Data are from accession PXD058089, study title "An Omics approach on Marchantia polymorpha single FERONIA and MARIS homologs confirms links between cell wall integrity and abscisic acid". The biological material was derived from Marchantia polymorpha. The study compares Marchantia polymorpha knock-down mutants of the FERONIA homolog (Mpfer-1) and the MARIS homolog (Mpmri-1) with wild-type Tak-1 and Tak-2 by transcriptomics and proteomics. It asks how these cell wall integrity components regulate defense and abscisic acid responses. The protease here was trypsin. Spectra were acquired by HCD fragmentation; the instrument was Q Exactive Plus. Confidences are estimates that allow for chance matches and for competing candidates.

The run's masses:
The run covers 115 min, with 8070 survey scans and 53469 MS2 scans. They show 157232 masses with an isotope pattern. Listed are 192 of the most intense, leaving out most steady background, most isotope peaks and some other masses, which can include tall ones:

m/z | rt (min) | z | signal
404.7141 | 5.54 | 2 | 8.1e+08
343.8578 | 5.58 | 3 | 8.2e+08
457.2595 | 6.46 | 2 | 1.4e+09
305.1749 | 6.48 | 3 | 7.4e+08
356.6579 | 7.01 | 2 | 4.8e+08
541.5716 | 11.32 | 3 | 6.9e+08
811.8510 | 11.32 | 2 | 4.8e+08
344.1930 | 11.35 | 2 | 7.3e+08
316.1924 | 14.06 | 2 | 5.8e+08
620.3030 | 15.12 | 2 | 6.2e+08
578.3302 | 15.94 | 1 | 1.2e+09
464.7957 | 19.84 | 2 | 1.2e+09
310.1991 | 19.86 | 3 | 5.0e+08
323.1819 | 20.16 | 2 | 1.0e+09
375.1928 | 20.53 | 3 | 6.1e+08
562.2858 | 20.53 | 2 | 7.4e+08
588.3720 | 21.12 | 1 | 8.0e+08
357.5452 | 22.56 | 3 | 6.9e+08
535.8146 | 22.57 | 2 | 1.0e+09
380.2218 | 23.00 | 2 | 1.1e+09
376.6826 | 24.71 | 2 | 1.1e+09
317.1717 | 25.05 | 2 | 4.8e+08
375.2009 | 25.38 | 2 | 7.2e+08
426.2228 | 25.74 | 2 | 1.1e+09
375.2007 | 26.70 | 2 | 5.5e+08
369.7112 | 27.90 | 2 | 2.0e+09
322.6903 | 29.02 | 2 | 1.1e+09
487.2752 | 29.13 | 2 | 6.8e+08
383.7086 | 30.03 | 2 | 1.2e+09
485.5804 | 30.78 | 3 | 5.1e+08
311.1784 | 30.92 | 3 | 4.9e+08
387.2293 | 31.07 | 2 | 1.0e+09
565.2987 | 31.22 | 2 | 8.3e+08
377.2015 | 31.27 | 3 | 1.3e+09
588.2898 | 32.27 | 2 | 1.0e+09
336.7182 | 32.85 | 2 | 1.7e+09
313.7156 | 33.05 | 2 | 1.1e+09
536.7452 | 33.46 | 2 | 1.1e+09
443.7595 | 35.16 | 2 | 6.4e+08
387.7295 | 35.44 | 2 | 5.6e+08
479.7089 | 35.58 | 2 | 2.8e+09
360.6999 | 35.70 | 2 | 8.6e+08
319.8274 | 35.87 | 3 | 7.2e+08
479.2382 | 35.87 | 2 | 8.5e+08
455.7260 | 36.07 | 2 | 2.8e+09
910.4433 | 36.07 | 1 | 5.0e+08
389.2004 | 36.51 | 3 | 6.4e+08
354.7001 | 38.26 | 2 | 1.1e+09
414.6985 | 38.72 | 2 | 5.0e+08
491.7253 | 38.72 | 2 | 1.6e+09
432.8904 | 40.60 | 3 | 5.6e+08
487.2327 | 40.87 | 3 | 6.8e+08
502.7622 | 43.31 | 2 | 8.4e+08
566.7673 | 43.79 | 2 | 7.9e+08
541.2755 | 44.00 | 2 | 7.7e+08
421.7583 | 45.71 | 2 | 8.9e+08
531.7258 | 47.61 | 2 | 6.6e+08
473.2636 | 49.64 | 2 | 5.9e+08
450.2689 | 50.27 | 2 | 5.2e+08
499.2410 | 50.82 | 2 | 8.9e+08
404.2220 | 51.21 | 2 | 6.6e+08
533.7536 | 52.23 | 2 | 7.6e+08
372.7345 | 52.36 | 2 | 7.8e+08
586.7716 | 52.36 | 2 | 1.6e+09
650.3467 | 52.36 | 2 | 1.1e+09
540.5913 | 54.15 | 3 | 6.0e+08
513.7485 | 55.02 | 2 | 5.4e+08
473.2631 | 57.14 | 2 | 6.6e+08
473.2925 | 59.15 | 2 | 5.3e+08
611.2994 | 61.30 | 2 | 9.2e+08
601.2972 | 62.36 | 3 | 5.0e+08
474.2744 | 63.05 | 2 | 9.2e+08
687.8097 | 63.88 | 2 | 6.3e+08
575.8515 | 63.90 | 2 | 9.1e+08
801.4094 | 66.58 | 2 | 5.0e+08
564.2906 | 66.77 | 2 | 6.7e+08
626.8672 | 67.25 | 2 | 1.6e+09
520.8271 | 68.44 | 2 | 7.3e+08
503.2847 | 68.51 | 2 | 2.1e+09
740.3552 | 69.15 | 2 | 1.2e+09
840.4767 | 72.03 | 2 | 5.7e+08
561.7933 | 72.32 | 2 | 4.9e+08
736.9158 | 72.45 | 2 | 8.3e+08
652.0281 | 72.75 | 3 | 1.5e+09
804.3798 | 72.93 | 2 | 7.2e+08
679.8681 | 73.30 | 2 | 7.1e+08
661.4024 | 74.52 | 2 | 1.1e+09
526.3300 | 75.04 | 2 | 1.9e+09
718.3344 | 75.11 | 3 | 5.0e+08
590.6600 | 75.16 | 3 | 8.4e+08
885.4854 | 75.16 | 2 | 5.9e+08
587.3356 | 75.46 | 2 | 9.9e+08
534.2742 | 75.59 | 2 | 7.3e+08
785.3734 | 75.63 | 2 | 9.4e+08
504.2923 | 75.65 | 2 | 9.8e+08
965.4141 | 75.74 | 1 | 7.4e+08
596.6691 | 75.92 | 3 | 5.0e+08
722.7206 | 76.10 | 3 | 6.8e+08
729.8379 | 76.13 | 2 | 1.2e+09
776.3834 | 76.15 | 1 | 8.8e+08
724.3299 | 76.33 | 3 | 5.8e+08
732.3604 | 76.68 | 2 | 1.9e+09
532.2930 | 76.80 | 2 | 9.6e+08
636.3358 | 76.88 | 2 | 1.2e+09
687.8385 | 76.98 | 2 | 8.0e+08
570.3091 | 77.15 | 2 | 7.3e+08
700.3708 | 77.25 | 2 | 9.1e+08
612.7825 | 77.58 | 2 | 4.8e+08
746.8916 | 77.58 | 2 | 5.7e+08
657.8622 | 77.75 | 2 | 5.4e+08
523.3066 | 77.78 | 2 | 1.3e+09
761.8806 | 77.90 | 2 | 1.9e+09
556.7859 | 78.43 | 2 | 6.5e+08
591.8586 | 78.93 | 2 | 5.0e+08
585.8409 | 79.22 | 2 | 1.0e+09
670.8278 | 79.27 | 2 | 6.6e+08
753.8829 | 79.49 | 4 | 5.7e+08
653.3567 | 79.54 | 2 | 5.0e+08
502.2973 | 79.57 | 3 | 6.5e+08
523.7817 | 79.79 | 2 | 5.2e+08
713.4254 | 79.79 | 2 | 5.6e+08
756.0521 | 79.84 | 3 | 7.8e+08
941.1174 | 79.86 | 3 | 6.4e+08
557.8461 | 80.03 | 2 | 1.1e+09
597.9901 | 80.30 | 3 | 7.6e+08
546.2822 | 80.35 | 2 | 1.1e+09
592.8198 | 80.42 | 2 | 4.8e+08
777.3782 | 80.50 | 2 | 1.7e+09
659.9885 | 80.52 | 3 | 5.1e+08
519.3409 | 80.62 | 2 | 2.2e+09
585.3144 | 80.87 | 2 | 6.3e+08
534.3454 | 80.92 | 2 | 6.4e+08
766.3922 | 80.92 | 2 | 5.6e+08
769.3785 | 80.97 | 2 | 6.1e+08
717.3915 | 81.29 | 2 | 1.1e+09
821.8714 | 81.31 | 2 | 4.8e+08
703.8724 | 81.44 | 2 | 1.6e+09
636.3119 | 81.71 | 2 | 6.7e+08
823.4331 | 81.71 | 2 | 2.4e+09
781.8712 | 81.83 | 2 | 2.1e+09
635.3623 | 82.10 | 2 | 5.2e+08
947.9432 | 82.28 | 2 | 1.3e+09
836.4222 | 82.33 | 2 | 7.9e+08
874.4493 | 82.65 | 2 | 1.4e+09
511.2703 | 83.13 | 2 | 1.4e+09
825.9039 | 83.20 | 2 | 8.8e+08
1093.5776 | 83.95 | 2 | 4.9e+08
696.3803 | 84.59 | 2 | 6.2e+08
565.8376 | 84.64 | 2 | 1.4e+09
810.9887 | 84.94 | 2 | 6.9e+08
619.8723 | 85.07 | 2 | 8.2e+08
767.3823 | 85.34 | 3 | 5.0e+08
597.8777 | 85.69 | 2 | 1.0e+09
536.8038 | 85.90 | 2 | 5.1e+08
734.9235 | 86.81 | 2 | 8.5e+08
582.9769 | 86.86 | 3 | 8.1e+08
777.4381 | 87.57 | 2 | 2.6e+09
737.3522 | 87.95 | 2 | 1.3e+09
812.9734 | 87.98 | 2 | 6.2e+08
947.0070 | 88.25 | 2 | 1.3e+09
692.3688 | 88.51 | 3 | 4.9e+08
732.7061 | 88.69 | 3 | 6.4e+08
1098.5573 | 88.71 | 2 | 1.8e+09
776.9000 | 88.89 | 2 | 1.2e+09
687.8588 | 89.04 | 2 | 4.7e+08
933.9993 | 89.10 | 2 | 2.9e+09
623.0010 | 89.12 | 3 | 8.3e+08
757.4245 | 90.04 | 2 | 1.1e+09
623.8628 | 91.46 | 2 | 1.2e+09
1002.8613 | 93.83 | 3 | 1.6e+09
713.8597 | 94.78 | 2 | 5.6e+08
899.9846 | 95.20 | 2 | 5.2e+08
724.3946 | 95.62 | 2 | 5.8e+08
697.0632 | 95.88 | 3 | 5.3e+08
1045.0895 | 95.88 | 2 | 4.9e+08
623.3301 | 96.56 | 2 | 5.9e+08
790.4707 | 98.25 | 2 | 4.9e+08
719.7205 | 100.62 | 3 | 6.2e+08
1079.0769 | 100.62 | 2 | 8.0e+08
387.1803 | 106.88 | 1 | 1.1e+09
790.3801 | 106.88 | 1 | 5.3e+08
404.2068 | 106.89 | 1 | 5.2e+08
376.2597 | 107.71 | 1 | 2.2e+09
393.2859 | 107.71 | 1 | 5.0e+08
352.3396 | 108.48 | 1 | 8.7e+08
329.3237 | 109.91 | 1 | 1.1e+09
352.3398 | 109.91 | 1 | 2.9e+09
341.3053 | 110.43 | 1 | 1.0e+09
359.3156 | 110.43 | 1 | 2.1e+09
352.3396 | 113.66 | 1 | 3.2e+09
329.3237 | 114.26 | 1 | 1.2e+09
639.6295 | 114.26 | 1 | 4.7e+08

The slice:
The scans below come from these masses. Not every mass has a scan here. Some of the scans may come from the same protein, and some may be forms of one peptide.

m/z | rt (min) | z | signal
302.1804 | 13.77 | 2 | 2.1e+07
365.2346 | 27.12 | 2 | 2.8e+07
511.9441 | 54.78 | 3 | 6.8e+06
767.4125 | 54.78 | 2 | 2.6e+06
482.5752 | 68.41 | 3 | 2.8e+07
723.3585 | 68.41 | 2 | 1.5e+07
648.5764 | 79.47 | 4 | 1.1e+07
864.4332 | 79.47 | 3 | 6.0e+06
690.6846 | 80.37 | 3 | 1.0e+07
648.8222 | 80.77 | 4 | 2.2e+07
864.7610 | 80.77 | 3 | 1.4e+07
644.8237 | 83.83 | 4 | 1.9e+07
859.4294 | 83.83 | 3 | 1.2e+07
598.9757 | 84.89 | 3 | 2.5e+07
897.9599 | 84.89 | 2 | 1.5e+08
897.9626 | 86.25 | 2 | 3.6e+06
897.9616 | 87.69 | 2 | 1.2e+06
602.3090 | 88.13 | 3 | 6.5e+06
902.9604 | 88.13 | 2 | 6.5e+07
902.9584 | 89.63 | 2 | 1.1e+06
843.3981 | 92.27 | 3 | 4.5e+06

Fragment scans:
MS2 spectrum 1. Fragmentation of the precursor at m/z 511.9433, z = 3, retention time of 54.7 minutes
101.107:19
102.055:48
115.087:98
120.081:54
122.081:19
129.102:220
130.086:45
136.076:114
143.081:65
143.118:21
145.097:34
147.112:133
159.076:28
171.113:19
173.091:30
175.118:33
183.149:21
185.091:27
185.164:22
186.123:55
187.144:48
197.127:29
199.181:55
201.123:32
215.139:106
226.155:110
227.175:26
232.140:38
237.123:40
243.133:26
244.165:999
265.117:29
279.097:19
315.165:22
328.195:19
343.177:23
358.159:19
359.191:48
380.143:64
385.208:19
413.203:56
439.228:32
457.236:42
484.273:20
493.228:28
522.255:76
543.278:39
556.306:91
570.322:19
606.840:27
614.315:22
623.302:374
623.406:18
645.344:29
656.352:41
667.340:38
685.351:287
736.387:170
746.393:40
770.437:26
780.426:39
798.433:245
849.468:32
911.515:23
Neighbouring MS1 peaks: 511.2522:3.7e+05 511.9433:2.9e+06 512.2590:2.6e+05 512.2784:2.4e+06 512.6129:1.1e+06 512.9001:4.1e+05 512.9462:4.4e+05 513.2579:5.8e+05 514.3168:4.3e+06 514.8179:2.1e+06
Assignments: 147.112 -> y1 +K, 244.165 -> y2 +P, 359.191 -> y3 +D, 522.255 -> y4 +Y, 623.302 -> y5 +T, 736.387 -> y6 +I, 849.468 -> y7 +I, 143.081 -> b2 +AA, 328.195 -> b4 +GK, 457.236 -> b5 +E, 556.306 -> b6 +V, 685.351 -> b7 +E, 343.177 -> b7++, 798.433 -> b8 +I, 911.515 -> b9 +I, 129.102 -> y1-H2O, 130.086 -> y1-NH3, 226.155 -> y2-H2O, 439.228 -> b5-H2O, 667.340 -> b7-H2O, 780.426 -> b8-H2O, 115.087 -> a2, 770.437 -> a8, 186.123 -> int. GK, 187.144 -> int. IT-CO, 197.127 -> int. IT-H2O, 199.181 -> int. II-CO, 215.139 -> int. IT, 227.175 -> int. II, 237.123 -> int. TY-CO, 243.133 -> int. EI, 265.117 -> int. TY, 279.097 -> int. YD, 315.165 -> int. GKE, 358.159 -> int. EVE, 380.143 -> int. TYD, 493.228 -> int. ITYD, 101.107 -> immonium K, 102.055 -> immonium E, 136.076 -> immonium Y
Putative peptide: AAGKEVEIITYDPK, probability 99%
Source protein: NAD-dependent epimerase/dehydratase domain-containing protein (AXG93_369s1400, A0A176VVE5)

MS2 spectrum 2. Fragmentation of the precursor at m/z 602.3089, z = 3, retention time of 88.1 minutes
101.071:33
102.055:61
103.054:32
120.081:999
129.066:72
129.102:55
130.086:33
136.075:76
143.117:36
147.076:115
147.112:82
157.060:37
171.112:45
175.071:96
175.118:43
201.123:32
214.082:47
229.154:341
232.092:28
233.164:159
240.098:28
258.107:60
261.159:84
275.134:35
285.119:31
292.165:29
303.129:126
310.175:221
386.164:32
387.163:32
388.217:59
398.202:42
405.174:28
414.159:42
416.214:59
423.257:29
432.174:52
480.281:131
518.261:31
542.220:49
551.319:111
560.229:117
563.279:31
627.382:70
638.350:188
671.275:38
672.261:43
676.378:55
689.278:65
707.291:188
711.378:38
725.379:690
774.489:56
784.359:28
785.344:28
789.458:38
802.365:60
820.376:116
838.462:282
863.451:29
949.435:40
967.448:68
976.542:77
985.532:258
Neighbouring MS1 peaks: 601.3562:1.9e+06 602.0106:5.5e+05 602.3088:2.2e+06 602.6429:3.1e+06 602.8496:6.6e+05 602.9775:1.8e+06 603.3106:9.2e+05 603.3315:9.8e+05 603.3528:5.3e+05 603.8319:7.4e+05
Assignments: 147.112 -> y1 +K, 310.175 -> y2 +Y, 423.257 -> y3 +I, 480.281 -> y4 +G, 551.319 -> y5 +A, 638.350 -> y6 +S, 725.379 -> y7 +S, 838.462 -> y8 +I, 985.532 -> y9 +F, 175.071 -> b2 +SS, 232.092 -> b3 +G, 303.129 -> b4 +A, 432.174 -> b5 +E, 560.229 -> b6 +Q, 707.291 -> b7 +F, 820.376 -> b8 +L, 967.448 -> b9 +F, 129.102 -> y1-H2O, 130.086 -> y1-NH3, 292.165 -> y2-H2O, 157.060 -> b2-H2O, 214.082 -> b3-H2O, 285.119 -> b4-H2O, 414.159 -> b5-H2O, 542.220 -> b6-H2O, 802.365 -> b8-H2O, 949.435 -> b9-H2O, 147.076 -> a2, 275.134 -> a4, 129.066 -> int. GA, 143.117 -> int. GI-CO, 171.112 -> int. GI, 201.123 -> int. IS, 233.164 -> int. FL-CO, 240.098 -> int. EQ-H2O, 258.107 -> int. EQ, 261.159 -> int. FL, 386.164 -> int. GAEQ, 387.163 -> int. EQF-H2O, 405.174 -> int. EQF, 518.261 -> int. EQFL, 101.071 -> immonium Q, 102.055 -> immonium E, 120.081 -> immonium F, 136.075 -> immonium Y
Putative peptide: SSGAEQFLFISSAGIYK, probability 99%
Source protein: NAD-dependent epimerase/dehydratase domain-containing protein (AXG93_369s1400, A0A176VVE5)

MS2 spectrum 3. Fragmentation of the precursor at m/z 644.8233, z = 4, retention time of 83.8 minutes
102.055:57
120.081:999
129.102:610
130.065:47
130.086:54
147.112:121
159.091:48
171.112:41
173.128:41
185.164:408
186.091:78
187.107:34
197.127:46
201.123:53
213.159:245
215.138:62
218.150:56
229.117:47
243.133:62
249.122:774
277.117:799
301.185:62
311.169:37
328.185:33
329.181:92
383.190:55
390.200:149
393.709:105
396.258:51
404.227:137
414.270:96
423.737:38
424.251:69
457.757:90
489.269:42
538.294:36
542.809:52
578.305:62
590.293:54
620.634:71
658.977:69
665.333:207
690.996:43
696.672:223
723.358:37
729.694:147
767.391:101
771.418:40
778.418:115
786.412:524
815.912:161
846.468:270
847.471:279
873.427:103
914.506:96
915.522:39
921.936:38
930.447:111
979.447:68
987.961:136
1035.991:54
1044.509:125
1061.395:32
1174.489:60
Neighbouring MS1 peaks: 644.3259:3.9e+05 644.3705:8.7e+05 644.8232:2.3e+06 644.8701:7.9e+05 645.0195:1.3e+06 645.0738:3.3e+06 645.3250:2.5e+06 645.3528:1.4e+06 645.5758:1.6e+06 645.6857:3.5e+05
Assignments: 147.112 -> y1 +K, 218.150 -> y2 +A, 404.227 -> y3 +W, 590.293 -> y5 +AD, 786.412 -> y7 +PV, 393.709 -> y7++, 914.506 -> y8 +K, 457.757 -> y8++, 542.809 -> y10++ +AV, 723.358 -> y13++ +DMD, 815.912 -> y15++ +GK, 873.427 -> y16++ +N[Deamidated], 930.447 -> y17++ +N, 620.634 -> y17+++, 987.961 -> y18++ +D, 658.977 -> y18+++, 1044.509 -> y19++ +L, 696.672 -> y19+++, 729.694 -> y20+++ +V, 767.391 -> y21+++ +I, 277.117 -> b2 +FE, 390.200 -> b3 +I, 489.269 -> b4 +V, 129.102 -> y1-H2O, 130.086 -> y1-NH3, 201.123 -> y2-NH3, 921.936 -> y17-NH3++, 979.447 -> y18-NH3++, 1035.991 -> y19-NH3++, 249.122 -> a2, 171.112 -> int. AV, 185.164 -> int. IV-CO, 197.127 -> int. PV, 213.159 -> int. IV, 215.138 -> int. EI-CO, 229.117 -> int. LD, 243.133 -> int. EI, 328.185 -> int. VLD, 383.190 -> int. PVAD, 396.258 -> int. AVKP, 102.055 -> immonium E, 120.081 -> immonium F, 159.091 -> immonium W
Putative peptide: FEIVLDNN[Deamidated]GKDMDAVKPVADWAK, probability 95%
Source protein: NAD-dependent epimerase/dehydratase domain-containing protein (AXG93_369s1400, A0A176VVE5)

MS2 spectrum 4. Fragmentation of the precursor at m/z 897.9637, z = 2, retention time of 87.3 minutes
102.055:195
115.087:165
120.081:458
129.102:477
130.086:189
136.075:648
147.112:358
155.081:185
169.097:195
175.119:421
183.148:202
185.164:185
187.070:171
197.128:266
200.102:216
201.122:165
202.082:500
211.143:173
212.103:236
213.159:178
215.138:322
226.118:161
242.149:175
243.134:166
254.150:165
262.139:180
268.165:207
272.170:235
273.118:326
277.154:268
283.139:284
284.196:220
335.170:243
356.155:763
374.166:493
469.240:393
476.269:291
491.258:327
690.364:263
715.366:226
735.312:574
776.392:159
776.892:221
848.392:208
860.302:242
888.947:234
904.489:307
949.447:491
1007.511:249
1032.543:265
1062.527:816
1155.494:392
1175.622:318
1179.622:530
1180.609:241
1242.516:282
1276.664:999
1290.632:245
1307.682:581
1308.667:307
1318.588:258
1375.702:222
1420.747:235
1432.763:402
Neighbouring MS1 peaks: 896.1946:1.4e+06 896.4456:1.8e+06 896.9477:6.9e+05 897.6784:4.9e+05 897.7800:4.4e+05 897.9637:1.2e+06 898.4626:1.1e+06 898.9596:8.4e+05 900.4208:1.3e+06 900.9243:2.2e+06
Assignments: 147.112 -> y1 +K, 262.139 -> y2 +D, 735.312 -> y7, 848.392 -> y8 +L, 949.447 -> y9 +T, 1062.527 -> y10 +L, 1175.622 -> y11 +I, 1276.664 -> y12 +T, 1432.763 -> y14 +GV, 200.102 -> b3 +AAG, 1375.702 -> b14, 129.102 -> y1-H2O, 130.086 -> y1-NH3, 715.366 -> b8-H2O, 115.087 -> a2, 888.947 -> parent-H2O++, 102.055 -> immonium E, 136.075 -> immonium Y
Putative peptide: AAGYGVTILTLGEEASDK, probability 99%
Source protein: NAD-dependent epimerase/dehydratase domain-containing protein (AXG93_369s1400, A0A176VVE5)
Likely also present: NSATIQFQTLDVTLDK, 2+, precursor 897.47. Ions: 202.082 -> b2, 273.118 -> b3, 374.166 -> b4, 476.269 -> y4, 690.364 -> y6, 1179.622 -> y10, 1307.682 -> y11

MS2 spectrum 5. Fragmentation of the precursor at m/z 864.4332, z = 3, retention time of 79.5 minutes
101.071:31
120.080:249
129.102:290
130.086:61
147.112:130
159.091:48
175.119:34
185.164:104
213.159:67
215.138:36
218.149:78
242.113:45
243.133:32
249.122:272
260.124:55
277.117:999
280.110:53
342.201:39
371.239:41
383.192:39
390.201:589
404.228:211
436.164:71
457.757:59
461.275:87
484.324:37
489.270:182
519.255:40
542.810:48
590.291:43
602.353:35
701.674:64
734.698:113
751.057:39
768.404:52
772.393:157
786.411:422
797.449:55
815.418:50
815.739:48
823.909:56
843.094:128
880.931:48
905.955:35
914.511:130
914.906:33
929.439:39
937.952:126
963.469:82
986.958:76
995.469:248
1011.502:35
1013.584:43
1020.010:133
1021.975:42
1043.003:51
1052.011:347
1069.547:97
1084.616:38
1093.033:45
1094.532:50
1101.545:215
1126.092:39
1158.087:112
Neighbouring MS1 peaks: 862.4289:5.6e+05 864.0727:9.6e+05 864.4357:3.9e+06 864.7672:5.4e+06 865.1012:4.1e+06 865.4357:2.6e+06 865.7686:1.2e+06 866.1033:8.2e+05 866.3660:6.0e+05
Relative to scan 3, this peptide measures about 15.01 Da heavier. The peaks in common include scan 3's y1, y2, y3, y5, y7, y8, y8++ and y10++. Shifted by that mass, divided by the ion's charge: that scan's y16++ to 880.931, y17++ to 937.952, y18++ to 995.469, y19++ to 1052.011, y20+++ to 734.698.
Assignments: 147.112 -> y1 +K, 218.149 -> y2 +A, 404.228 -> y3 +W, 519.255 -> y4 +D, 590.291 -> y5 +A, 786.411 -> y7 +PV, 914.511 -> y8 +K, 457.757 -> y8++, 1013.584 -> y9 +V, 1084.616 -> y10 +A, 542.810 -> y10++, 823.909 -> y15++, 880.931 -> y16++ +N, 937.952 -> y17++ +N, 995.469 -> y18++ +D, 1052.011 -> y19++ +L, 1101.545 -> y20++ +V, 734.698 -> y20+++, 1158.087 -> y21++ +I, 772.393 -> y21+++, 277.117 -> b2 +FE, 390.201 -> b3 +I, 489.270 -> b4 +V, 602.353 -> b5 +L, 1094.532 -> b20++, 129.102 -> y1-H2O, 130.086 -> y1-NH3, 768.404 -> y7-H2O, 905.955 -> y17-CH4SO++, 929.439 -> y17-NH3++, 963.469 -> y18-CH4SO++, 986.958 -> y18-NH3++, 1020.010 -> y19-CH4SO++, 1043.003 -> y19-H2O++, 1069.547 -> y20-CH4SO++, 1093.033 -> y20-NH3++, 1126.092 -> y21-CH4SO++, 249.122 -> a2, 461.275 -> a4, 843.094 -> parent-CH4SO+++, 185.164 -> int. IV-CO, 213.159 -> int. IV, 215.138 -> int. EI-CO, 243.133 -> int. EI, 342.201 -> int. EIV, 383.192 -> int. PVAD, 120.080 -> immonium F, 159.091 -> immonium W
Putative peptide: FEIVLDNNGKDM[Oxidation]DAVKPVADWAK, probability 99%
Source protein: NAD-dependent epimerase/dehydratase domain-containing protein (AXG93_369s1400, A0A176VVE5)

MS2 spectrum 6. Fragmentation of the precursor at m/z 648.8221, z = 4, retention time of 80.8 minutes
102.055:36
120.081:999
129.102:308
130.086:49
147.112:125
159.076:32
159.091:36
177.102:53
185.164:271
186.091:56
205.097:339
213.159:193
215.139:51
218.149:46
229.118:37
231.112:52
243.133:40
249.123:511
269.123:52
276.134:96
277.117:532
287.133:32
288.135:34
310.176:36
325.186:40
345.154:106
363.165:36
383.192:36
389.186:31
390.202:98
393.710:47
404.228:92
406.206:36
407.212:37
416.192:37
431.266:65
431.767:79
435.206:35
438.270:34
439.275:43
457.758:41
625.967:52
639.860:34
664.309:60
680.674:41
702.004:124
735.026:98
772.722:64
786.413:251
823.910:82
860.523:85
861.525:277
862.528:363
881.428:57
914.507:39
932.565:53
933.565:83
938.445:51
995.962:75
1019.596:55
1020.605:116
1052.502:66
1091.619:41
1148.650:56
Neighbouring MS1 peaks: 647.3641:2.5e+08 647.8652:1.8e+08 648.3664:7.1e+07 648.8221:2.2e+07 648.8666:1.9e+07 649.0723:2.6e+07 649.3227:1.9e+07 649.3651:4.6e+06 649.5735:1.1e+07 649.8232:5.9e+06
Relative to scan 5, the neutral mass is about 0.98 Da heavier. Recurring here: scan 5's b3, y1, y2, y3, y7, y8, y8++ and y15++. Shifted by that mass, divided by the ion's charge: that scan's y16++ to 881.428, y17++ to 938.445, y18++ to 995.962, y19++ to 1052.502, y20+++ to 735.026.
Assignments: 147.112 -> y1 +K, 218.149 -> y2 +A, 404.228 -> y3 +W, 786.413 -> y7, 393.710 -> y7++, 914.507 -> y8 +K, 457.758 -> y8++, 823.910 -> y15++, 881.428 -> y16++ +N[Deamidated], 938.445 -> y17++ +N, 625.967 -> y17+++, 995.962 -> y18++ +D, 664.309 -> y18+++, 1052.502 -> y19++ +L, 702.004 -> y19+++, 735.026 -> y20+++ +V, 772.722 -> y21+++ +I, 277.117 -> b2 +FE, 390.202 -> b3 +I, 129.102 -> y1-H2O, 130.086 -> y1-NH3, 287.133 -> y5-NH3++, 249.123 -> a2, 185.164 -> int. IV-CO, 213.159 -> int. IV, 215.139 -> int. EI-CO, 229.118 -> int. LD, 243.133 -> int. EI, 383.192 -> int. PVAD, 102.055 -> immonium E, 120.081 -> immonium F, 159.091 -> immonium W
Putative peptide: FEIVLDNN[Deamidated]GKDM[Oxidation]DAVKPVADWAK, probability 95%
Source protein: NAD-dependent epimerase/dehydratase domain-containing protein (AXG93_369s1400, A0A176VVE5)

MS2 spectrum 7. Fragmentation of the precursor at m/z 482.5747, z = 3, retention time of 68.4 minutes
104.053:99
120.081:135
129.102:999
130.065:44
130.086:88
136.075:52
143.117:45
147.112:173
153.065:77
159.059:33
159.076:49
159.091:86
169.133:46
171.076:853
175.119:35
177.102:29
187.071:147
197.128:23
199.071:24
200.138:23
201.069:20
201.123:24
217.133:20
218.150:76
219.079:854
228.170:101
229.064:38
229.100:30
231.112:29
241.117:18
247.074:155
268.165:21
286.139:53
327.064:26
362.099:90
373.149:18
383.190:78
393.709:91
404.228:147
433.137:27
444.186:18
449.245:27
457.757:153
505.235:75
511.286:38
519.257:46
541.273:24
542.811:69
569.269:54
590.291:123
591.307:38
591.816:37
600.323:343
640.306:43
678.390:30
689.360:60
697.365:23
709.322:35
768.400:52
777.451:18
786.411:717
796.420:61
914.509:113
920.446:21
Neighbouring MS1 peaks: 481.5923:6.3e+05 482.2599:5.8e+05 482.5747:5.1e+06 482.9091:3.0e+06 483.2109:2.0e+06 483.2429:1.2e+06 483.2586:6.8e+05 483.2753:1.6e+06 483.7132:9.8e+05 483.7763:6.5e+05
Compared with scan 3, the neutral mass is about 1130.56 Da lighter. The peaks in common include that scan's y2, y3, y5, y7, y7++, y8, y8++ and y10++.
Assignments: 147.112 -> y1 +K, 218.150 -> y2 +A, 404.228 -> y3 +W, 519.257 -> y4 +D, 590.291 -> y5 +A, 689.360 -> y6 +V, 786.411 -> y7 +P, 393.709 -> y7++, 914.509 -> y8 +K, 457.757 -> y8++, 542.811 -> y10++ +AV, 600.323 -> y11++ +D, 247.074 -> b2 +DM, 362.099 -> b3 +D, 433.137 -> b4 +A, 129.102 -> y1-H2O, 130.086 -> y1-NH3, 200.138 -> y2-H2O, 201.123 -> y2-NH3, 768.400 -> y7-H2O, 449.245 -> y8-NH3++, 591.816 -> y11-NH3++, 229.064 -> b2-H2O, 219.079 -> a2, 159.076 -> int. DA-CO, 169.133 -> int. PV-CO, 187.071 -> int. DA, 197.128 -> int. PV, 228.170 -> int. VK, 268.165 -> int. PVA, 286.139 -> int. DAV, 373.149 -> int. ADW, 383.190 -> int. PVAD, 444.186 -> int. ADWA, 569.269 -> int. PVADW, 640.306 -> int. PVADWA, 104.053 -> immonium M, 159.091 -> immonium W
Putative peptide: DMDAVKPVADWAK, probability 99%
Source protein: NAD-dependent epimerase/dehydratase domain-containing protein (AXG93_369s1400, A0A176VVE5)

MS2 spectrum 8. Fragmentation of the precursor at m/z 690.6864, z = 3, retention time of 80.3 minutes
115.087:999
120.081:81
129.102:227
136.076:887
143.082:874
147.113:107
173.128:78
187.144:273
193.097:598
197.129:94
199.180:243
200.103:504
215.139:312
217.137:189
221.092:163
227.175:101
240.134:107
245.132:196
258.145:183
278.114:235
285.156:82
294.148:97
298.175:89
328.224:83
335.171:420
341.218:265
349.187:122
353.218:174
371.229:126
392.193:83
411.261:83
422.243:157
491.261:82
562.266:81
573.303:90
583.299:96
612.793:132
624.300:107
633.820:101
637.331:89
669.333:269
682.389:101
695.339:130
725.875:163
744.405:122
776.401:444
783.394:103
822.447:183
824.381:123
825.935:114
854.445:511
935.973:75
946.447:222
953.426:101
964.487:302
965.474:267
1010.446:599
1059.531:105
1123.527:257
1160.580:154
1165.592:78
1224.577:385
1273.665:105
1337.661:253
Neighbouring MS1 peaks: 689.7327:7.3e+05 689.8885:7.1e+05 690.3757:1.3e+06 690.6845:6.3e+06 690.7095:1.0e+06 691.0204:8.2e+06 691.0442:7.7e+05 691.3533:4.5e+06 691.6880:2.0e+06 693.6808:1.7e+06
Against scan 4, the neutral mass is about 275.12 Da heavier. The peaks in common include scan 4's b3 and y1. Shifted by that mass: that scan's y7 to 1010.446 (y9 here), y8 to 1123.527 (y10 here), y9 to 1224.577 (y11 here), y10 to 1337.661 (y12 here).
Assignments: 147.113 -> y1 +K, 294.148 -> y2 +M[Oxidation], 422.243 -> y3 +K, 624.300 -> y5 +SD, 695.339 -> y6 +A, 824.381 -> y7 +E, 953.426 -> y8 +E, 1010.446 -> y9 +G, 1123.527 -> y10 +L, 562.266 -> y10++, 1224.577 -> y11 +T, 612.793 -> y11++, 1337.661 -> y12 +L, 669.333 -> y12++, 725.875 -> y13++ +I, 776.401 -> y14++ +T, 825.935 -> y15++ +V, 854.445 -> y16++ +G, 935.973 -> y17++ +Y, 964.487 -> y18++ +G, 143.082 -> b2 +AA, 200.103 -> b3 +G, 129.102 -> y1-H2O, 946.447 -> y9-CH4SO, 1059.531 -> y10-CH4SO, 1160.580 -> y11-CH4SO, 1273.665 -> y12-CH4SO, 637.331 -> y12-CH4SO++, 744.405 -> y14-CH4SO++, 822.447 -> y16-CH4SO++, 115.087 -> a2, 187.144 -> int. TI-CO, 193.097 -> int. GY-CO, 197.129 -> int. TI-H2O, 199.180 -> int. IL-CO, 215.139 -> int. TI, 221.092 -> int. GY, 227.175 -> int. IL, 240.134 -> int. GVT-H2O, 258.145 -> int. GVT, 278.114 -> int. GYG, 328.224 -> int. TIL, 371.229 -> int. GVTI, 136.076 -> immonium Y
Putative peptide: AAGYGVTILTLGEEASDKM[Oxidation]K, probability 99%
Source protein: NAD-dependent epimerase/dehydratase domain-containing protein (AXG93_369s1400, A0A176VVE5)

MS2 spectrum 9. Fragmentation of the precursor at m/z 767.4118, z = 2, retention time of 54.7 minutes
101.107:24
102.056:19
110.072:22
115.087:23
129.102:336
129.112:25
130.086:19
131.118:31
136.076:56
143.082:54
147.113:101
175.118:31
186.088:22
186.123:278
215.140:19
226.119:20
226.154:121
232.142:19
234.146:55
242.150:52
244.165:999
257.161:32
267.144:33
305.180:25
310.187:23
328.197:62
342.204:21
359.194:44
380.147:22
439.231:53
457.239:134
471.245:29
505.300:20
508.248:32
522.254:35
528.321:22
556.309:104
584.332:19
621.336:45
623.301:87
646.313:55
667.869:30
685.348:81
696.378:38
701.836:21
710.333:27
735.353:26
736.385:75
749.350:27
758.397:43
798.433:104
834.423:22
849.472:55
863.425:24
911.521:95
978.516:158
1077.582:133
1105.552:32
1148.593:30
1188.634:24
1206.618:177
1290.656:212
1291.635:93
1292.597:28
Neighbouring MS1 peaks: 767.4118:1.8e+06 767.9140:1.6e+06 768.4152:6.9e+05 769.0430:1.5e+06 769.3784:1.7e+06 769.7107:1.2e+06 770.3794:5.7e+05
Same neutral mass as scan 1, at another charge and at about the same time. Shared peaks include scan 1's b9, y1, y2, y3, y4, y5, y6 and y7.
Assignments: 147.113 -> y1 +K, 244.165 -> y2 +P, 359.194 -> y3 +D, 522.254 -> y4 +Y, 623.301 -> y5 +T, 736.385 -> y6 +I, 849.472 -> y7 +I, 978.516 -> y8 +E, 1077.582 -> y9 +V, 1206.618 -> y10 +E, 667.869 -> y11++ +K, 696.378 -> y12++ +G, 143.082 -> b2 +AA, 328.197 -> b4 +GK, 457.239 -> b5 +E, 556.309 -> b6 +V, 685.348 -> b7 +E, 798.433 -> b8 +I, 911.521 -> b9 +I, 1290.656 -> b12 +TYD, 129.102 -> y1-H2O, 130.086 -> y1-NH3, 226.154 -> y2-H2O, 310.187 -> b4-H2O, 439.231 -> b5-H2O, 115.087 -> a2, 758.397 -> parent-H2O++, 186.123 -> int. GK, 215.140 -> int. IT, 257.161 -> int. AGK, 342.204 -> int. VEI, 380.147 -> int. TYD, 471.245 -> int. EVEI, 101.107 -> immonium K, 102.056 -> immonium E, 136.076 -> immonium Y
Putative peptide: AAGKEVEIITYDPK, probability 99%
Source protein: NAD-dependent epimerase/dehydratase domain-containing protein (AXG93_369s1400, A0A176VVE5)

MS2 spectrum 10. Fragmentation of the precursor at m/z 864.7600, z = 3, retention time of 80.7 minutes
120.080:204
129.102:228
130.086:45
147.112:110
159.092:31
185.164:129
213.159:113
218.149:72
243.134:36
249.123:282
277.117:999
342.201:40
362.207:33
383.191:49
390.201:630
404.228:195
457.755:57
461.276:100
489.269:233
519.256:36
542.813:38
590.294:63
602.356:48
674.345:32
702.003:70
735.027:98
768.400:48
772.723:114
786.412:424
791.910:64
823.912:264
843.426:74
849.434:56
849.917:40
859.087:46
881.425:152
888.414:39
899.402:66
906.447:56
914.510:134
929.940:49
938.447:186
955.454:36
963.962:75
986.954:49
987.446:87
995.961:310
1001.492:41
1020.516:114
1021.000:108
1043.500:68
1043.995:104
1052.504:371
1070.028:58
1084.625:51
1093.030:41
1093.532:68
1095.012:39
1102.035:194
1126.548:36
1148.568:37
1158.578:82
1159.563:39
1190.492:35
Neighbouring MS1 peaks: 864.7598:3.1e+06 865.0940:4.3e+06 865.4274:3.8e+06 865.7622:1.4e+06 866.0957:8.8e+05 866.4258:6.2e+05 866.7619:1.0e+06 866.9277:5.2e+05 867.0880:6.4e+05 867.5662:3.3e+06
The same neutral mass as scan 6, at another charge and at about the same time. Recurring here: that scan's y8++, y15++, y16++, y17++, y18++, y19++, y20+++ and y21+++.
Assignments: 147.112 -> y1 +K, 218.149 -> y2 +A, 404.228 -> y3 +W, 519.256 -> y4 +D, 590.294 -> y5 +A, 786.412 -> y7 +PV, 914.510 -> y8 +K, 457.755 -> y8++, 542.813 -> y10++ +AV, 823.912 -> y15++, 881.425 -> y16++ +N[Deamidated], 938.447 -> y17++ +N, 995.961 -> y18++ +D, 1052.504 -> y19++ +L, 1102.035 -> y20++ +V, 735.027 -> y20+++, 1158.578 -> y21++ +I, 772.723 -> y21+++, 277.117 -> b2 +FE, 390.201 -> b3 +I, 489.269 -> b4 +V, 602.356 -> b5 +L, 129.102 -> y1-H2O, 130.086 -> y1-NH3, 768.400 -> y7-H2O, 791.910 -> y15-CH4SO++, 906.447 -> y17-CH4SO++, 929.940 -> y17-NH3++, 963.962 -> y18-CH4SO++, 986.954 -> y18-H2O++, 987.446 -> y18-NH3++, 1043.500 -> y19-H2O++, 1043.995 -> y19-NH3++, 1093.030 -> y20-H2O++, 1093.532 -> y20-NH3++, 249.123 -> a2, 362.207 -> a3, 461.276 -> a4, 843.426 -> parent-CH4SO+++, 859.087 -> parent-NH3+++, 185.164 -> int. IV-CO, 213.159 -> int. IV, 243.134 -> int. EI, 342.201 -> int. EIV, 383.191 -> int. PVAD, 120.080 -> immonium F, 159.092 -> immonium W
Putative peptide: FEIVLDNN[Deamidated]GKDM[Oxidation]DAVKPVADWAK, probability 98%
Source protein: NAD-dependent epimerase/dehydratase domain-containing protein (AXG93_369s1400, A0A176VVE5)

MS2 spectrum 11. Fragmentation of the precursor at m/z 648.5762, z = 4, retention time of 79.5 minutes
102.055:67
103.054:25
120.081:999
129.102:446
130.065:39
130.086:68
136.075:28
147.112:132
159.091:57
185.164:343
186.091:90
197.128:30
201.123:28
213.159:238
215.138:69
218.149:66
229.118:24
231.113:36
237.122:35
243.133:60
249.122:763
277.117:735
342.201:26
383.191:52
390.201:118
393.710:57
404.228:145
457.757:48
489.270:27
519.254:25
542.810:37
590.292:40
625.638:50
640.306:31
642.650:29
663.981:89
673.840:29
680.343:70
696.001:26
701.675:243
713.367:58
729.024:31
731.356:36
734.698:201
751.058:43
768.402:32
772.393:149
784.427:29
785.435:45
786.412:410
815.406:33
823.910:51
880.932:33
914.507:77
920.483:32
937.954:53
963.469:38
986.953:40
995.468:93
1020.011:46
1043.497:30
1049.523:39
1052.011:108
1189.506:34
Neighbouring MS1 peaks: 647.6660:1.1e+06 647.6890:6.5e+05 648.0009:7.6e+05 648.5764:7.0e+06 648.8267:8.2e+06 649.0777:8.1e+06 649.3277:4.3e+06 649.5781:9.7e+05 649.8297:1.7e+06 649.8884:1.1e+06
Same neutral mass as scan 5, at another charge and at about the same time. Shared peaks include that scan's y10++, y15++, y16++, y17++, y18++, y19++, y20+++ and y21+++.
Assignments: 147.112 -> y1 +K, 218.149 -> y2 +A, 404.228 -> y3 +W, 519.254 -> y4 +D, 590.292 -> y5 +A, 786.412 -> y7 +PV, 393.710 -> y7++, 914.507 -> y8 +K, 457.757 -> y8++, 542.810 -> y10++ +AV, 673.840 -> y12++ +M[Oxidation]D, 731.356 -> y13++ +D, 823.910 -> y15++ +GK, 880.932 -> y16++ +N, 937.954 -> y17++ +N, 625.638 -> y17+++, 995.468 -> y18++ +D, 663.981 -> y18+++, 1052.011 -> y19++ +L, 701.675 -> y19+++, 734.698 -> y20+++ +V, 772.393 -> y21+++ +I, 815.406 -> y22+++ +E, 277.117 -> b2 +FE, 390.201 -> b3 +I, 489.270 -> b4 +V, 129.102 -> y1-H2O, 130.086 -> y1-NH3, 201.123 -> y2-NH3, 768.402 -> y7-H2O, 963.469 -> y18-CH4SO++, 986.953 -> y18-NH3++, 1020.011 -> y19-CH4SO++, 1043.497 -> y19-NH3++, 249.122 -> a2, 185.164 -> int. IV-CO, 197.128 -> int. PV, 213.159 -> int. IV, 215.138 -> int. EI-CO, 229.118 -> int. LD, 243.133 -> int. EI, 342.201 -> int. EIV, 383.191 -> int. PVAD, 640.306 -> int. PVADWA, 102.055 -> immonium E, 120.081 -> immonium F, 159.091 -> immonium W
Putative peptide: FEIVLDNNGKDM[Oxidation]DAVKPVADWAK, probability 99%
Source protein: NAD-dependent epimerase/dehydratase domain-containing protein (AXG93_369s1400, A0A176VVE5)

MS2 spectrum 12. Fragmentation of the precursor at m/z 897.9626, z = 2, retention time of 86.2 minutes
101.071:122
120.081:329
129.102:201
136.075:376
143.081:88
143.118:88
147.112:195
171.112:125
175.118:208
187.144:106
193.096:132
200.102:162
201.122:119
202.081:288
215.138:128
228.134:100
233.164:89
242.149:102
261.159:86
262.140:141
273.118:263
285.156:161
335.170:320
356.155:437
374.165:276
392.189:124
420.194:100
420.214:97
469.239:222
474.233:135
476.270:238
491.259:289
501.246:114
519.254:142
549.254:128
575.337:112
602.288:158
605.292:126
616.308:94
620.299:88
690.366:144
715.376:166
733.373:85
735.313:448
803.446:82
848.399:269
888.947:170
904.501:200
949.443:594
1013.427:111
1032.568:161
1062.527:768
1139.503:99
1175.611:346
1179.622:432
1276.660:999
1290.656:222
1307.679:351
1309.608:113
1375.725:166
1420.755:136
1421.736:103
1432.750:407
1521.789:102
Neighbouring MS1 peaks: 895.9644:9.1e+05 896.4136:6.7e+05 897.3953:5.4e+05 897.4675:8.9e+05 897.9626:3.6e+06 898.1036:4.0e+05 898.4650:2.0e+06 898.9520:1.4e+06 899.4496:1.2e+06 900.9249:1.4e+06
The same precursor as scan 4. Shared peaks include that scan's y2, y7, y8, y9, y10, y11, y12 and y14.
Assignments: 147.112 -> y1 +K, 262.140 -> y2 +D, 549.254 -> y5 +EAS, 735.313 -> y7 +GE, 848.399 -> y8 +L, 949.443 -> y9 +T, 1062.527 -> y10 +L, 1175.611 -> y11 +I, 1276.660 -> y12 +T, 1432.750 -> y14 +GV, 143.081 -> b2 +AA, 200.102 -> b3 +G, 519.254 -> b6 +YGV, 620.299 -> b7 +T, 129.102 -> y1-H2O, 501.246 -> b6-H2O, 602.288 -> b7-H2O, 715.376 -> b8-H2O, 491.259 -> a6, 888.947 -> parent-H2O++, 143.118 -> int. LG-CO, 171.112 -> int. LG, 187.144 -> int. TI-CO, 201.122 -> int. VT, 215.138 -> int. TI, 136.075 -> immonium Y
Putative peptide: AAGYGVTILTLGEEASDK, probability 99%
Source protein: NAD-dependent epimerase/dehydratase domain-containing protein (AXG93_369s1400, A0A176VVE5)

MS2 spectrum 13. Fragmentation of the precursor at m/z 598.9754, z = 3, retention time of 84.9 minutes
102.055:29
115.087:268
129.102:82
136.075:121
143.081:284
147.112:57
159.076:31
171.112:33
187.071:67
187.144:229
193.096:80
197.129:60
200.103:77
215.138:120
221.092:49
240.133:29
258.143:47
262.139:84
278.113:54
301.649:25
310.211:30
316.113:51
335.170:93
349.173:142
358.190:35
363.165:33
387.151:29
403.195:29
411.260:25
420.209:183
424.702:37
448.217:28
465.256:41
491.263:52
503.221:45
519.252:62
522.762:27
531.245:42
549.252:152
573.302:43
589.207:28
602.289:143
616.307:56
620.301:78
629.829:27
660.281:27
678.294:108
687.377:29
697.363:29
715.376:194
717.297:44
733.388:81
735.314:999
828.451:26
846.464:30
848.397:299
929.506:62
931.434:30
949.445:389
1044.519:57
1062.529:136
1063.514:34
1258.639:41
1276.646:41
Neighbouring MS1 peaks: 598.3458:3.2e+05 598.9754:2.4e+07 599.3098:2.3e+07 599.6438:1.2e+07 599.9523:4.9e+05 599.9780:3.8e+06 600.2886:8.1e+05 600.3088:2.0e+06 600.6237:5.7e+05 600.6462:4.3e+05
Same neutral mass as scan 12, at another charge. Recurring here: that scan's b7, y1, y2, y5, y7, y8, y9 and y10.
Assignments: 147.112 -> y1 +K, 262.139 -> y2 +D, 349.173 -> y3 +S, 420.209 -> y4 +A, 549.252 -> y5 +E, 678.294 -> y6 +E, 735.314 -> y7 +G, 848.397 -> y8 +L, 424.702 -> y8++, 949.445 -> y9 +T, 1062.529 -> y10 +L, 143.081 -> b2 +AA, 200.103 -> b3 +G, 363.165 -> b4 +Y, 519.252 -> b6 +GV, 620.301 -> b7 +T, 733.388 -> b8 +I, 846.464 -> b9 +L, 129.102 -> y1-H2O, 531.245 -> y5-H2O, 660.281 -> y6-H2O, 717.297 -> y7-H2O, 931.434 -> y9-H2O, 1044.519 -> y10-H2O, 522.762 -> y10-H2O++, 1258.639 -> y12-H2O, 629.829 -> y12-H2O++, 602.289 -> b7-H2O, 715.376 -> b8-H2O, 828.451 -> b9-H2O, 929.506 -> b10-H2O, 115.087 -> a2, 335.170 -> a4, 491.263 -> a6, 159.076 -> int. AS, 171.112 -> int. LG, 187.071 -> int. GE, 187.144 -> int. TI-CO, 193.096 -> int. GY-CO, 197.129 -> int. TI-H2O, 215.138 -> int. TI, 221.092 -> int. GY, 240.133 -> int. GVT-H2O, 258.143 -> int. GVT, 278.113 -> int. GYG, 316.113 -> int. GEE, 387.151 -> int. GEEA, 102.055 -> immonium E, 136.075 -> immonium Y
Putative peptide: AAGYGVTILTLGEEASDK, probability 99%
Source protein: NAD-dependent epimerase/dehydratase domain-containing protein (AXG93_369s1400, A0A176VVE5)

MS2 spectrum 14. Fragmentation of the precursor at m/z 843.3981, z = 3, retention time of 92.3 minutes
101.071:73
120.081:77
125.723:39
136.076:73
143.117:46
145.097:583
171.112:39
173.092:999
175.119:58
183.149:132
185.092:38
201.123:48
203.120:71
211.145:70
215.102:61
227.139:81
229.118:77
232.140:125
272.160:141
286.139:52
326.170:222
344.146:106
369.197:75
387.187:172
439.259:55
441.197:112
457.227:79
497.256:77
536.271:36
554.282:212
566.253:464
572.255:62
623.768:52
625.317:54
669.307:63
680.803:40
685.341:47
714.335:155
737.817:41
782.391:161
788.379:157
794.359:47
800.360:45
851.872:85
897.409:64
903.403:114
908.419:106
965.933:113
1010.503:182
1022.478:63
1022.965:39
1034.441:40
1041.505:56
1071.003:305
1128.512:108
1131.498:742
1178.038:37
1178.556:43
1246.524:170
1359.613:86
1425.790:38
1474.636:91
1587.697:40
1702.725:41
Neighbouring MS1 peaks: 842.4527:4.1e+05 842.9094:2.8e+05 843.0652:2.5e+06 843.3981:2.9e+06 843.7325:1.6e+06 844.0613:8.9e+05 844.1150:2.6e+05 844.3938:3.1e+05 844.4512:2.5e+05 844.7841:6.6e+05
Assignments: 175.119 -> y1 +R, 232.140 -> y2 +G, 369.197 -> y3 +H, 497.256 -> y4 +Q, 625.317 -> y5 +Q, 788.379 -> y6 +Y, 903.403 -> y7 +D, 1034.441 -> y8 +M, 1131.498 -> y9 +P, 566.253 -> y9++, 1246.524 -> y10 +D, 623.768 -> y10++, 1359.613 -> y11 +L, 1474.636 -> y12 +D, 737.817 -> y12++, 794.359 -> y13++ +L, 1702.725 -> y14 +D, 851.872 -> y14++, 908.419 -> y15++ +L, 965.933 -> y16++ +D, 1022.478 -> y17++ +L, 1071.003 -> y18++ +P, 1128.512 -> y19++ +D, 1178.038 -> y20++ +V, 173.092 -> b2 +TA, 272.160 -> b3 +V, 387.187 -> b4 +D, 145.097 -> a2, 143.117 -> int. AV-CO, 171.112 -> int. AV, 183.149 -> int. PL-CO, 201.123 -> int. LD-CO, 211.145 -> int. PL, 215.102 -> int. VD, 229.118 -> int. LD, 286.139 -> int. AVD, 326.170 -> int. DPL, 344.146 -> int. DLD, 441.197 -> int. DPLD, 457.227 -> int. LDLD, 554.282 -> int. PLDLD, 101.071 -> immonium Q, 136.076 -> immonium Y
Putative peptide: TAVDPLDLDLDLDPMDYQQHGR at M+1, probability 99%
Source protein: MINDY deubiquitinase domain-containing protein (MARPO_0108s0010, A0A2R6WCS7)

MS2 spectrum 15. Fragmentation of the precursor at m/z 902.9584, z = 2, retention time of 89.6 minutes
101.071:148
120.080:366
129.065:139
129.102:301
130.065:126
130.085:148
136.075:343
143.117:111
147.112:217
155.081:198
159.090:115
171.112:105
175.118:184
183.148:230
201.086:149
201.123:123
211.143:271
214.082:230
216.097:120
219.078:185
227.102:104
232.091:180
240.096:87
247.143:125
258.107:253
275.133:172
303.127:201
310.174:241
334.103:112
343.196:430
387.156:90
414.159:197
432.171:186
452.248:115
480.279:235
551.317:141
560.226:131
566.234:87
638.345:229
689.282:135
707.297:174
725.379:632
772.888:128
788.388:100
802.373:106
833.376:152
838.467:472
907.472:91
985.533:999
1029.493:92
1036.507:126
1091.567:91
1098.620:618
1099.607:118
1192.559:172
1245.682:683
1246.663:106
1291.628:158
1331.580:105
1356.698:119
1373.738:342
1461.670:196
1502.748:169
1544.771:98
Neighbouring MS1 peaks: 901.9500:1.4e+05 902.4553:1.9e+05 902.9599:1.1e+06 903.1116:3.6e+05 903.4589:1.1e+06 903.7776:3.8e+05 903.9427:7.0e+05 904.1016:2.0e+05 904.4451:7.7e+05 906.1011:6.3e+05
The same neutral mass as scan 2, at another charge, but 2 min later. The peaks in common include scan 2's y1, y2, y4, y5, y6, y7, y8 and y9.
Assignments: 147.112 -> y1 +K, 310.174 -> y2 +Y, 480.279 -> y4 +GI, 551.317 -> y5 +A, 638.345 -> y6 +S, 725.379 -> y7 +S, 838.467 -> y8 +I, 985.533 -> y9 +F, 1098.620 -> y10 +L, 1245.682 -> y11 +F, 1373.738 -> y12 +Q, 232.091 -> b3 +SSG, 303.127 -> b4 +A, 432.171 -> b5 +E, 560.226 -> b6 +Q, 707.297 -> b7 +F, 129.102 -> y1-H2O, 130.085 -> y1-NH3, 1356.698 -> y12-NH3, 214.082 -> b3-H2O, 414.159 -> b5-H2O, 689.282 -> b7-H2O, 802.373 -> b8-H2O, 275.133 -> a4, 129.065 -> int. GA, 143.117 -> int. GI-CO, 171.112 -> int. GI, 201.086 -> int. AE, 201.123 -> int. IS, 216.097 -> int. SGA, 240.096 -> int. EQ-H2O, 258.107 -> int. EQ, 101.071 -> immonium Q, 120.080 -> immonium F, 136.075 -> immonium Y
Putative peptide: SSGAEQFLFISSAGIYK, probability 99%
Source protein: NAD-dependent epimerase/dehydratase domain-containing protein (AXG93_369s1400, A0A176VVE5)

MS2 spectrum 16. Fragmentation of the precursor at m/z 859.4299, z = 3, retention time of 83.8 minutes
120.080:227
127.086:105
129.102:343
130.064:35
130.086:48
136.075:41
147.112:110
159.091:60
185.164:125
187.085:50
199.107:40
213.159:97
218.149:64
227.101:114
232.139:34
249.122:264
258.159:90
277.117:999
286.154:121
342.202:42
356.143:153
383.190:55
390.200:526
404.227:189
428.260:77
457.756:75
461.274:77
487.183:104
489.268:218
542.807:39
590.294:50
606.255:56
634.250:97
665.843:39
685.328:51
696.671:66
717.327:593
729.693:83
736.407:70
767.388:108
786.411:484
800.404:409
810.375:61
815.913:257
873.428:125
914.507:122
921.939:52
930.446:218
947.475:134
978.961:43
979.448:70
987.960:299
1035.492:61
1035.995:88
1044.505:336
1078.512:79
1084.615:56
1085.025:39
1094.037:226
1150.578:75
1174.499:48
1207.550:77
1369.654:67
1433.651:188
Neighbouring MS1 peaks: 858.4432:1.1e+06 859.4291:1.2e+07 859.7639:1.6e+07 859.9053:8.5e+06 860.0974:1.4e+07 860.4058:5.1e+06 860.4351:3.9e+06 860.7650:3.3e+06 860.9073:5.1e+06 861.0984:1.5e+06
Same neutral mass as scan 3, in a different charge state and at about the same time. The peaks in common include that scan's y10++, y15++, y16++, y17++, y18++, y19++, y20+++ and y21+++.
Assignments: 147.112 -> y1 +K, 218.149 -> y2 +A, 404.227 -> y3 +W, 590.294 -> y5 +AD, 786.411 -> y7 +PV, 914.507 -> y8 +K, 457.756 -> y8++, 1084.615 -> y10 +AV, 542.807 -> y10++, 665.843 -> y12++ +MD, 815.913 -> y15++ +GKD, 873.428 -> y16++ +N[Deamidated], 930.446 -> y17++ +N, 987.960 -> y18++ +D, 1044.505 -> y19++ +L, 1094.037 -> y20++ +V, 729.693 -> y20+++, 1150.578 -> y21++ +I, 767.388 -> y21+++, 277.117 -> b2 +FE, 390.200 -> b3 +I, 489.268 -> b4 +V, 129.102 -> y1-H2O, 130.086 -> y1-NH3, 921.939 -> y17-NH3++, 978.961 -> y18-H2O++, 979.448 -> y18-NH3++, 1035.492 -> y19-H2O++, 1035.995 -> y19-NH3++, 1085.025 -> y20-H2O++, 1078.512 -> b20-NH3++, 249.122 -> a2, 461.274 -> a4, 185.164 -> int. IV-CO, 213.159 -> int. IV, 342.202 -> int. EIV, 383.190 -> int. PVAD, 120.080 -> immonium F, 159.091 -> immonium W
Putative peptide: FEIVLDNN[Deamidated]GKDMDAVKPVADWAK, probability 98%
Source protein: NAD-dependent epimerase/dehydratase domain-containing protein (AXG93_369s1400, A0A176VVE5)

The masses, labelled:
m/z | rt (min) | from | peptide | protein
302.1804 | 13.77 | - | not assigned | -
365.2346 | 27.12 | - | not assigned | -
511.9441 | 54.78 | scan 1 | AAGKEVEIITYDPK | NAD-dependent epimerase/dehydratase domain-containing protein (A0A176VVE5)
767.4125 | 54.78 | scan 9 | AAGKEVEIITYDPK | NAD-dependent epimerase/dehydratase domain-containing protein (A0A176VVE5)
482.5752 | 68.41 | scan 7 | DMDAVKPVADWAK | NAD-dependent epimerase/dehydratase domain-containing protein (A0A176VVE5)
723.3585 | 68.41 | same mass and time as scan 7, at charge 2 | DMDAVKPVADWAK | NAD-dependent epimerase/dehydratase domain-containing protein (A0A176VVE5)
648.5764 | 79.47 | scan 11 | FEIVLDNNGKDM[Oxidation]DAVKPVADWAK | NAD-dependent epimerase/dehydratase domain-containing protein (A0A176VVE5)
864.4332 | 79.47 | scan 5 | FEIVLDNNGKDM[Oxidation]DAVKPVADWAK | NAD-dependent epimerase/dehydratase domain-containing protein (A0A176VVE5)
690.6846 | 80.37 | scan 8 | AAGYGVTILTLGEEASDKM[Oxidation]K | NAD-dependent epimerase/dehydratase domain-containing protein (A0A176VVE5)
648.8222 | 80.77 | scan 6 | FEIVLDNN[Deamidated]GKDM[Oxidation]DAVKPVADWAK | NAD-dependent epimerase/dehydratase domain-containing protein (A0A176VVE5)
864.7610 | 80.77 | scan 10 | FEIVLDNN[Deamidated]GKDM[Oxidation]DAVKPVADWAK | NAD-dependent epimerase/dehydratase domain-containing protein (A0A176VVE5)
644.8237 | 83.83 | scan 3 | FEIVLDNN[Deamidated]GKDMDAVKPVADWAK | NAD-dependent epimerase/dehydratase domain-containing protein (A0A176VVE5)
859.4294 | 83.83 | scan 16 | FEIVLDNN[Deamidated]GKDMDAVKPVADWAK | NAD-dependent epimerase/dehydratase domain-containing protein (A0A176VVE5)
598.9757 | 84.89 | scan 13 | AAGYGVTILTLGEEASDK | NAD-dependent epimerase/dehydratase domain-containing protein (A0A176VVE5)
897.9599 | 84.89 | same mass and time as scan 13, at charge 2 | AAGYGVTILTLGEEASDK | NAD-dependent epimerase/dehydratase domain-containing protein (A0A176VVE5)
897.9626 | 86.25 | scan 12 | AAGYGVTILTLGEEASDK | NAD-dependent epimerase/dehydratase domain-containing protein (A0A176VVE5)
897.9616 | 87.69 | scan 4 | AAGYGVTILTLGEEASDK | NAD-dependent epimerase/dehydratase domain-containing protein (A0A176VVE5)
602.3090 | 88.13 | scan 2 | SSGAEQFLFISSAGIYK | NAD-dependent epimerase/dehydratase domain-containing protein (A0A176VVE5)
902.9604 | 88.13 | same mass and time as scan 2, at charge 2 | SSGAEQFLFISSAGIYK | NAD-dependent epimerase/dehydratase domain-containing protein (A0A176VVE5)
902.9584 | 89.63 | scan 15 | SSGAEQFLFISSAGIYK | NAD-dependent epimerase/dehydratase domain-containing protein (A0A176VVE5)
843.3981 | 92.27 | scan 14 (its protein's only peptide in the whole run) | TAVDPLDLDLDLDPMDYQQHGR at M+1 | MINDY deubiquitinase domain-containing protein (A0A2R6WCS7) (rests on one peptide)

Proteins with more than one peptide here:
- Scans 1, 2, 3, 4, 5, 6, 7, 8, 9, 10, 11, 12, 13, 15 and 16: 6 peptides of NAD-dependent epimerase/dehydratase domain-containing protein (AXG93_369s1400, A0A176VVE5). These scans cover residues 114-133, 220-259 and 380-393 of its 468 residues.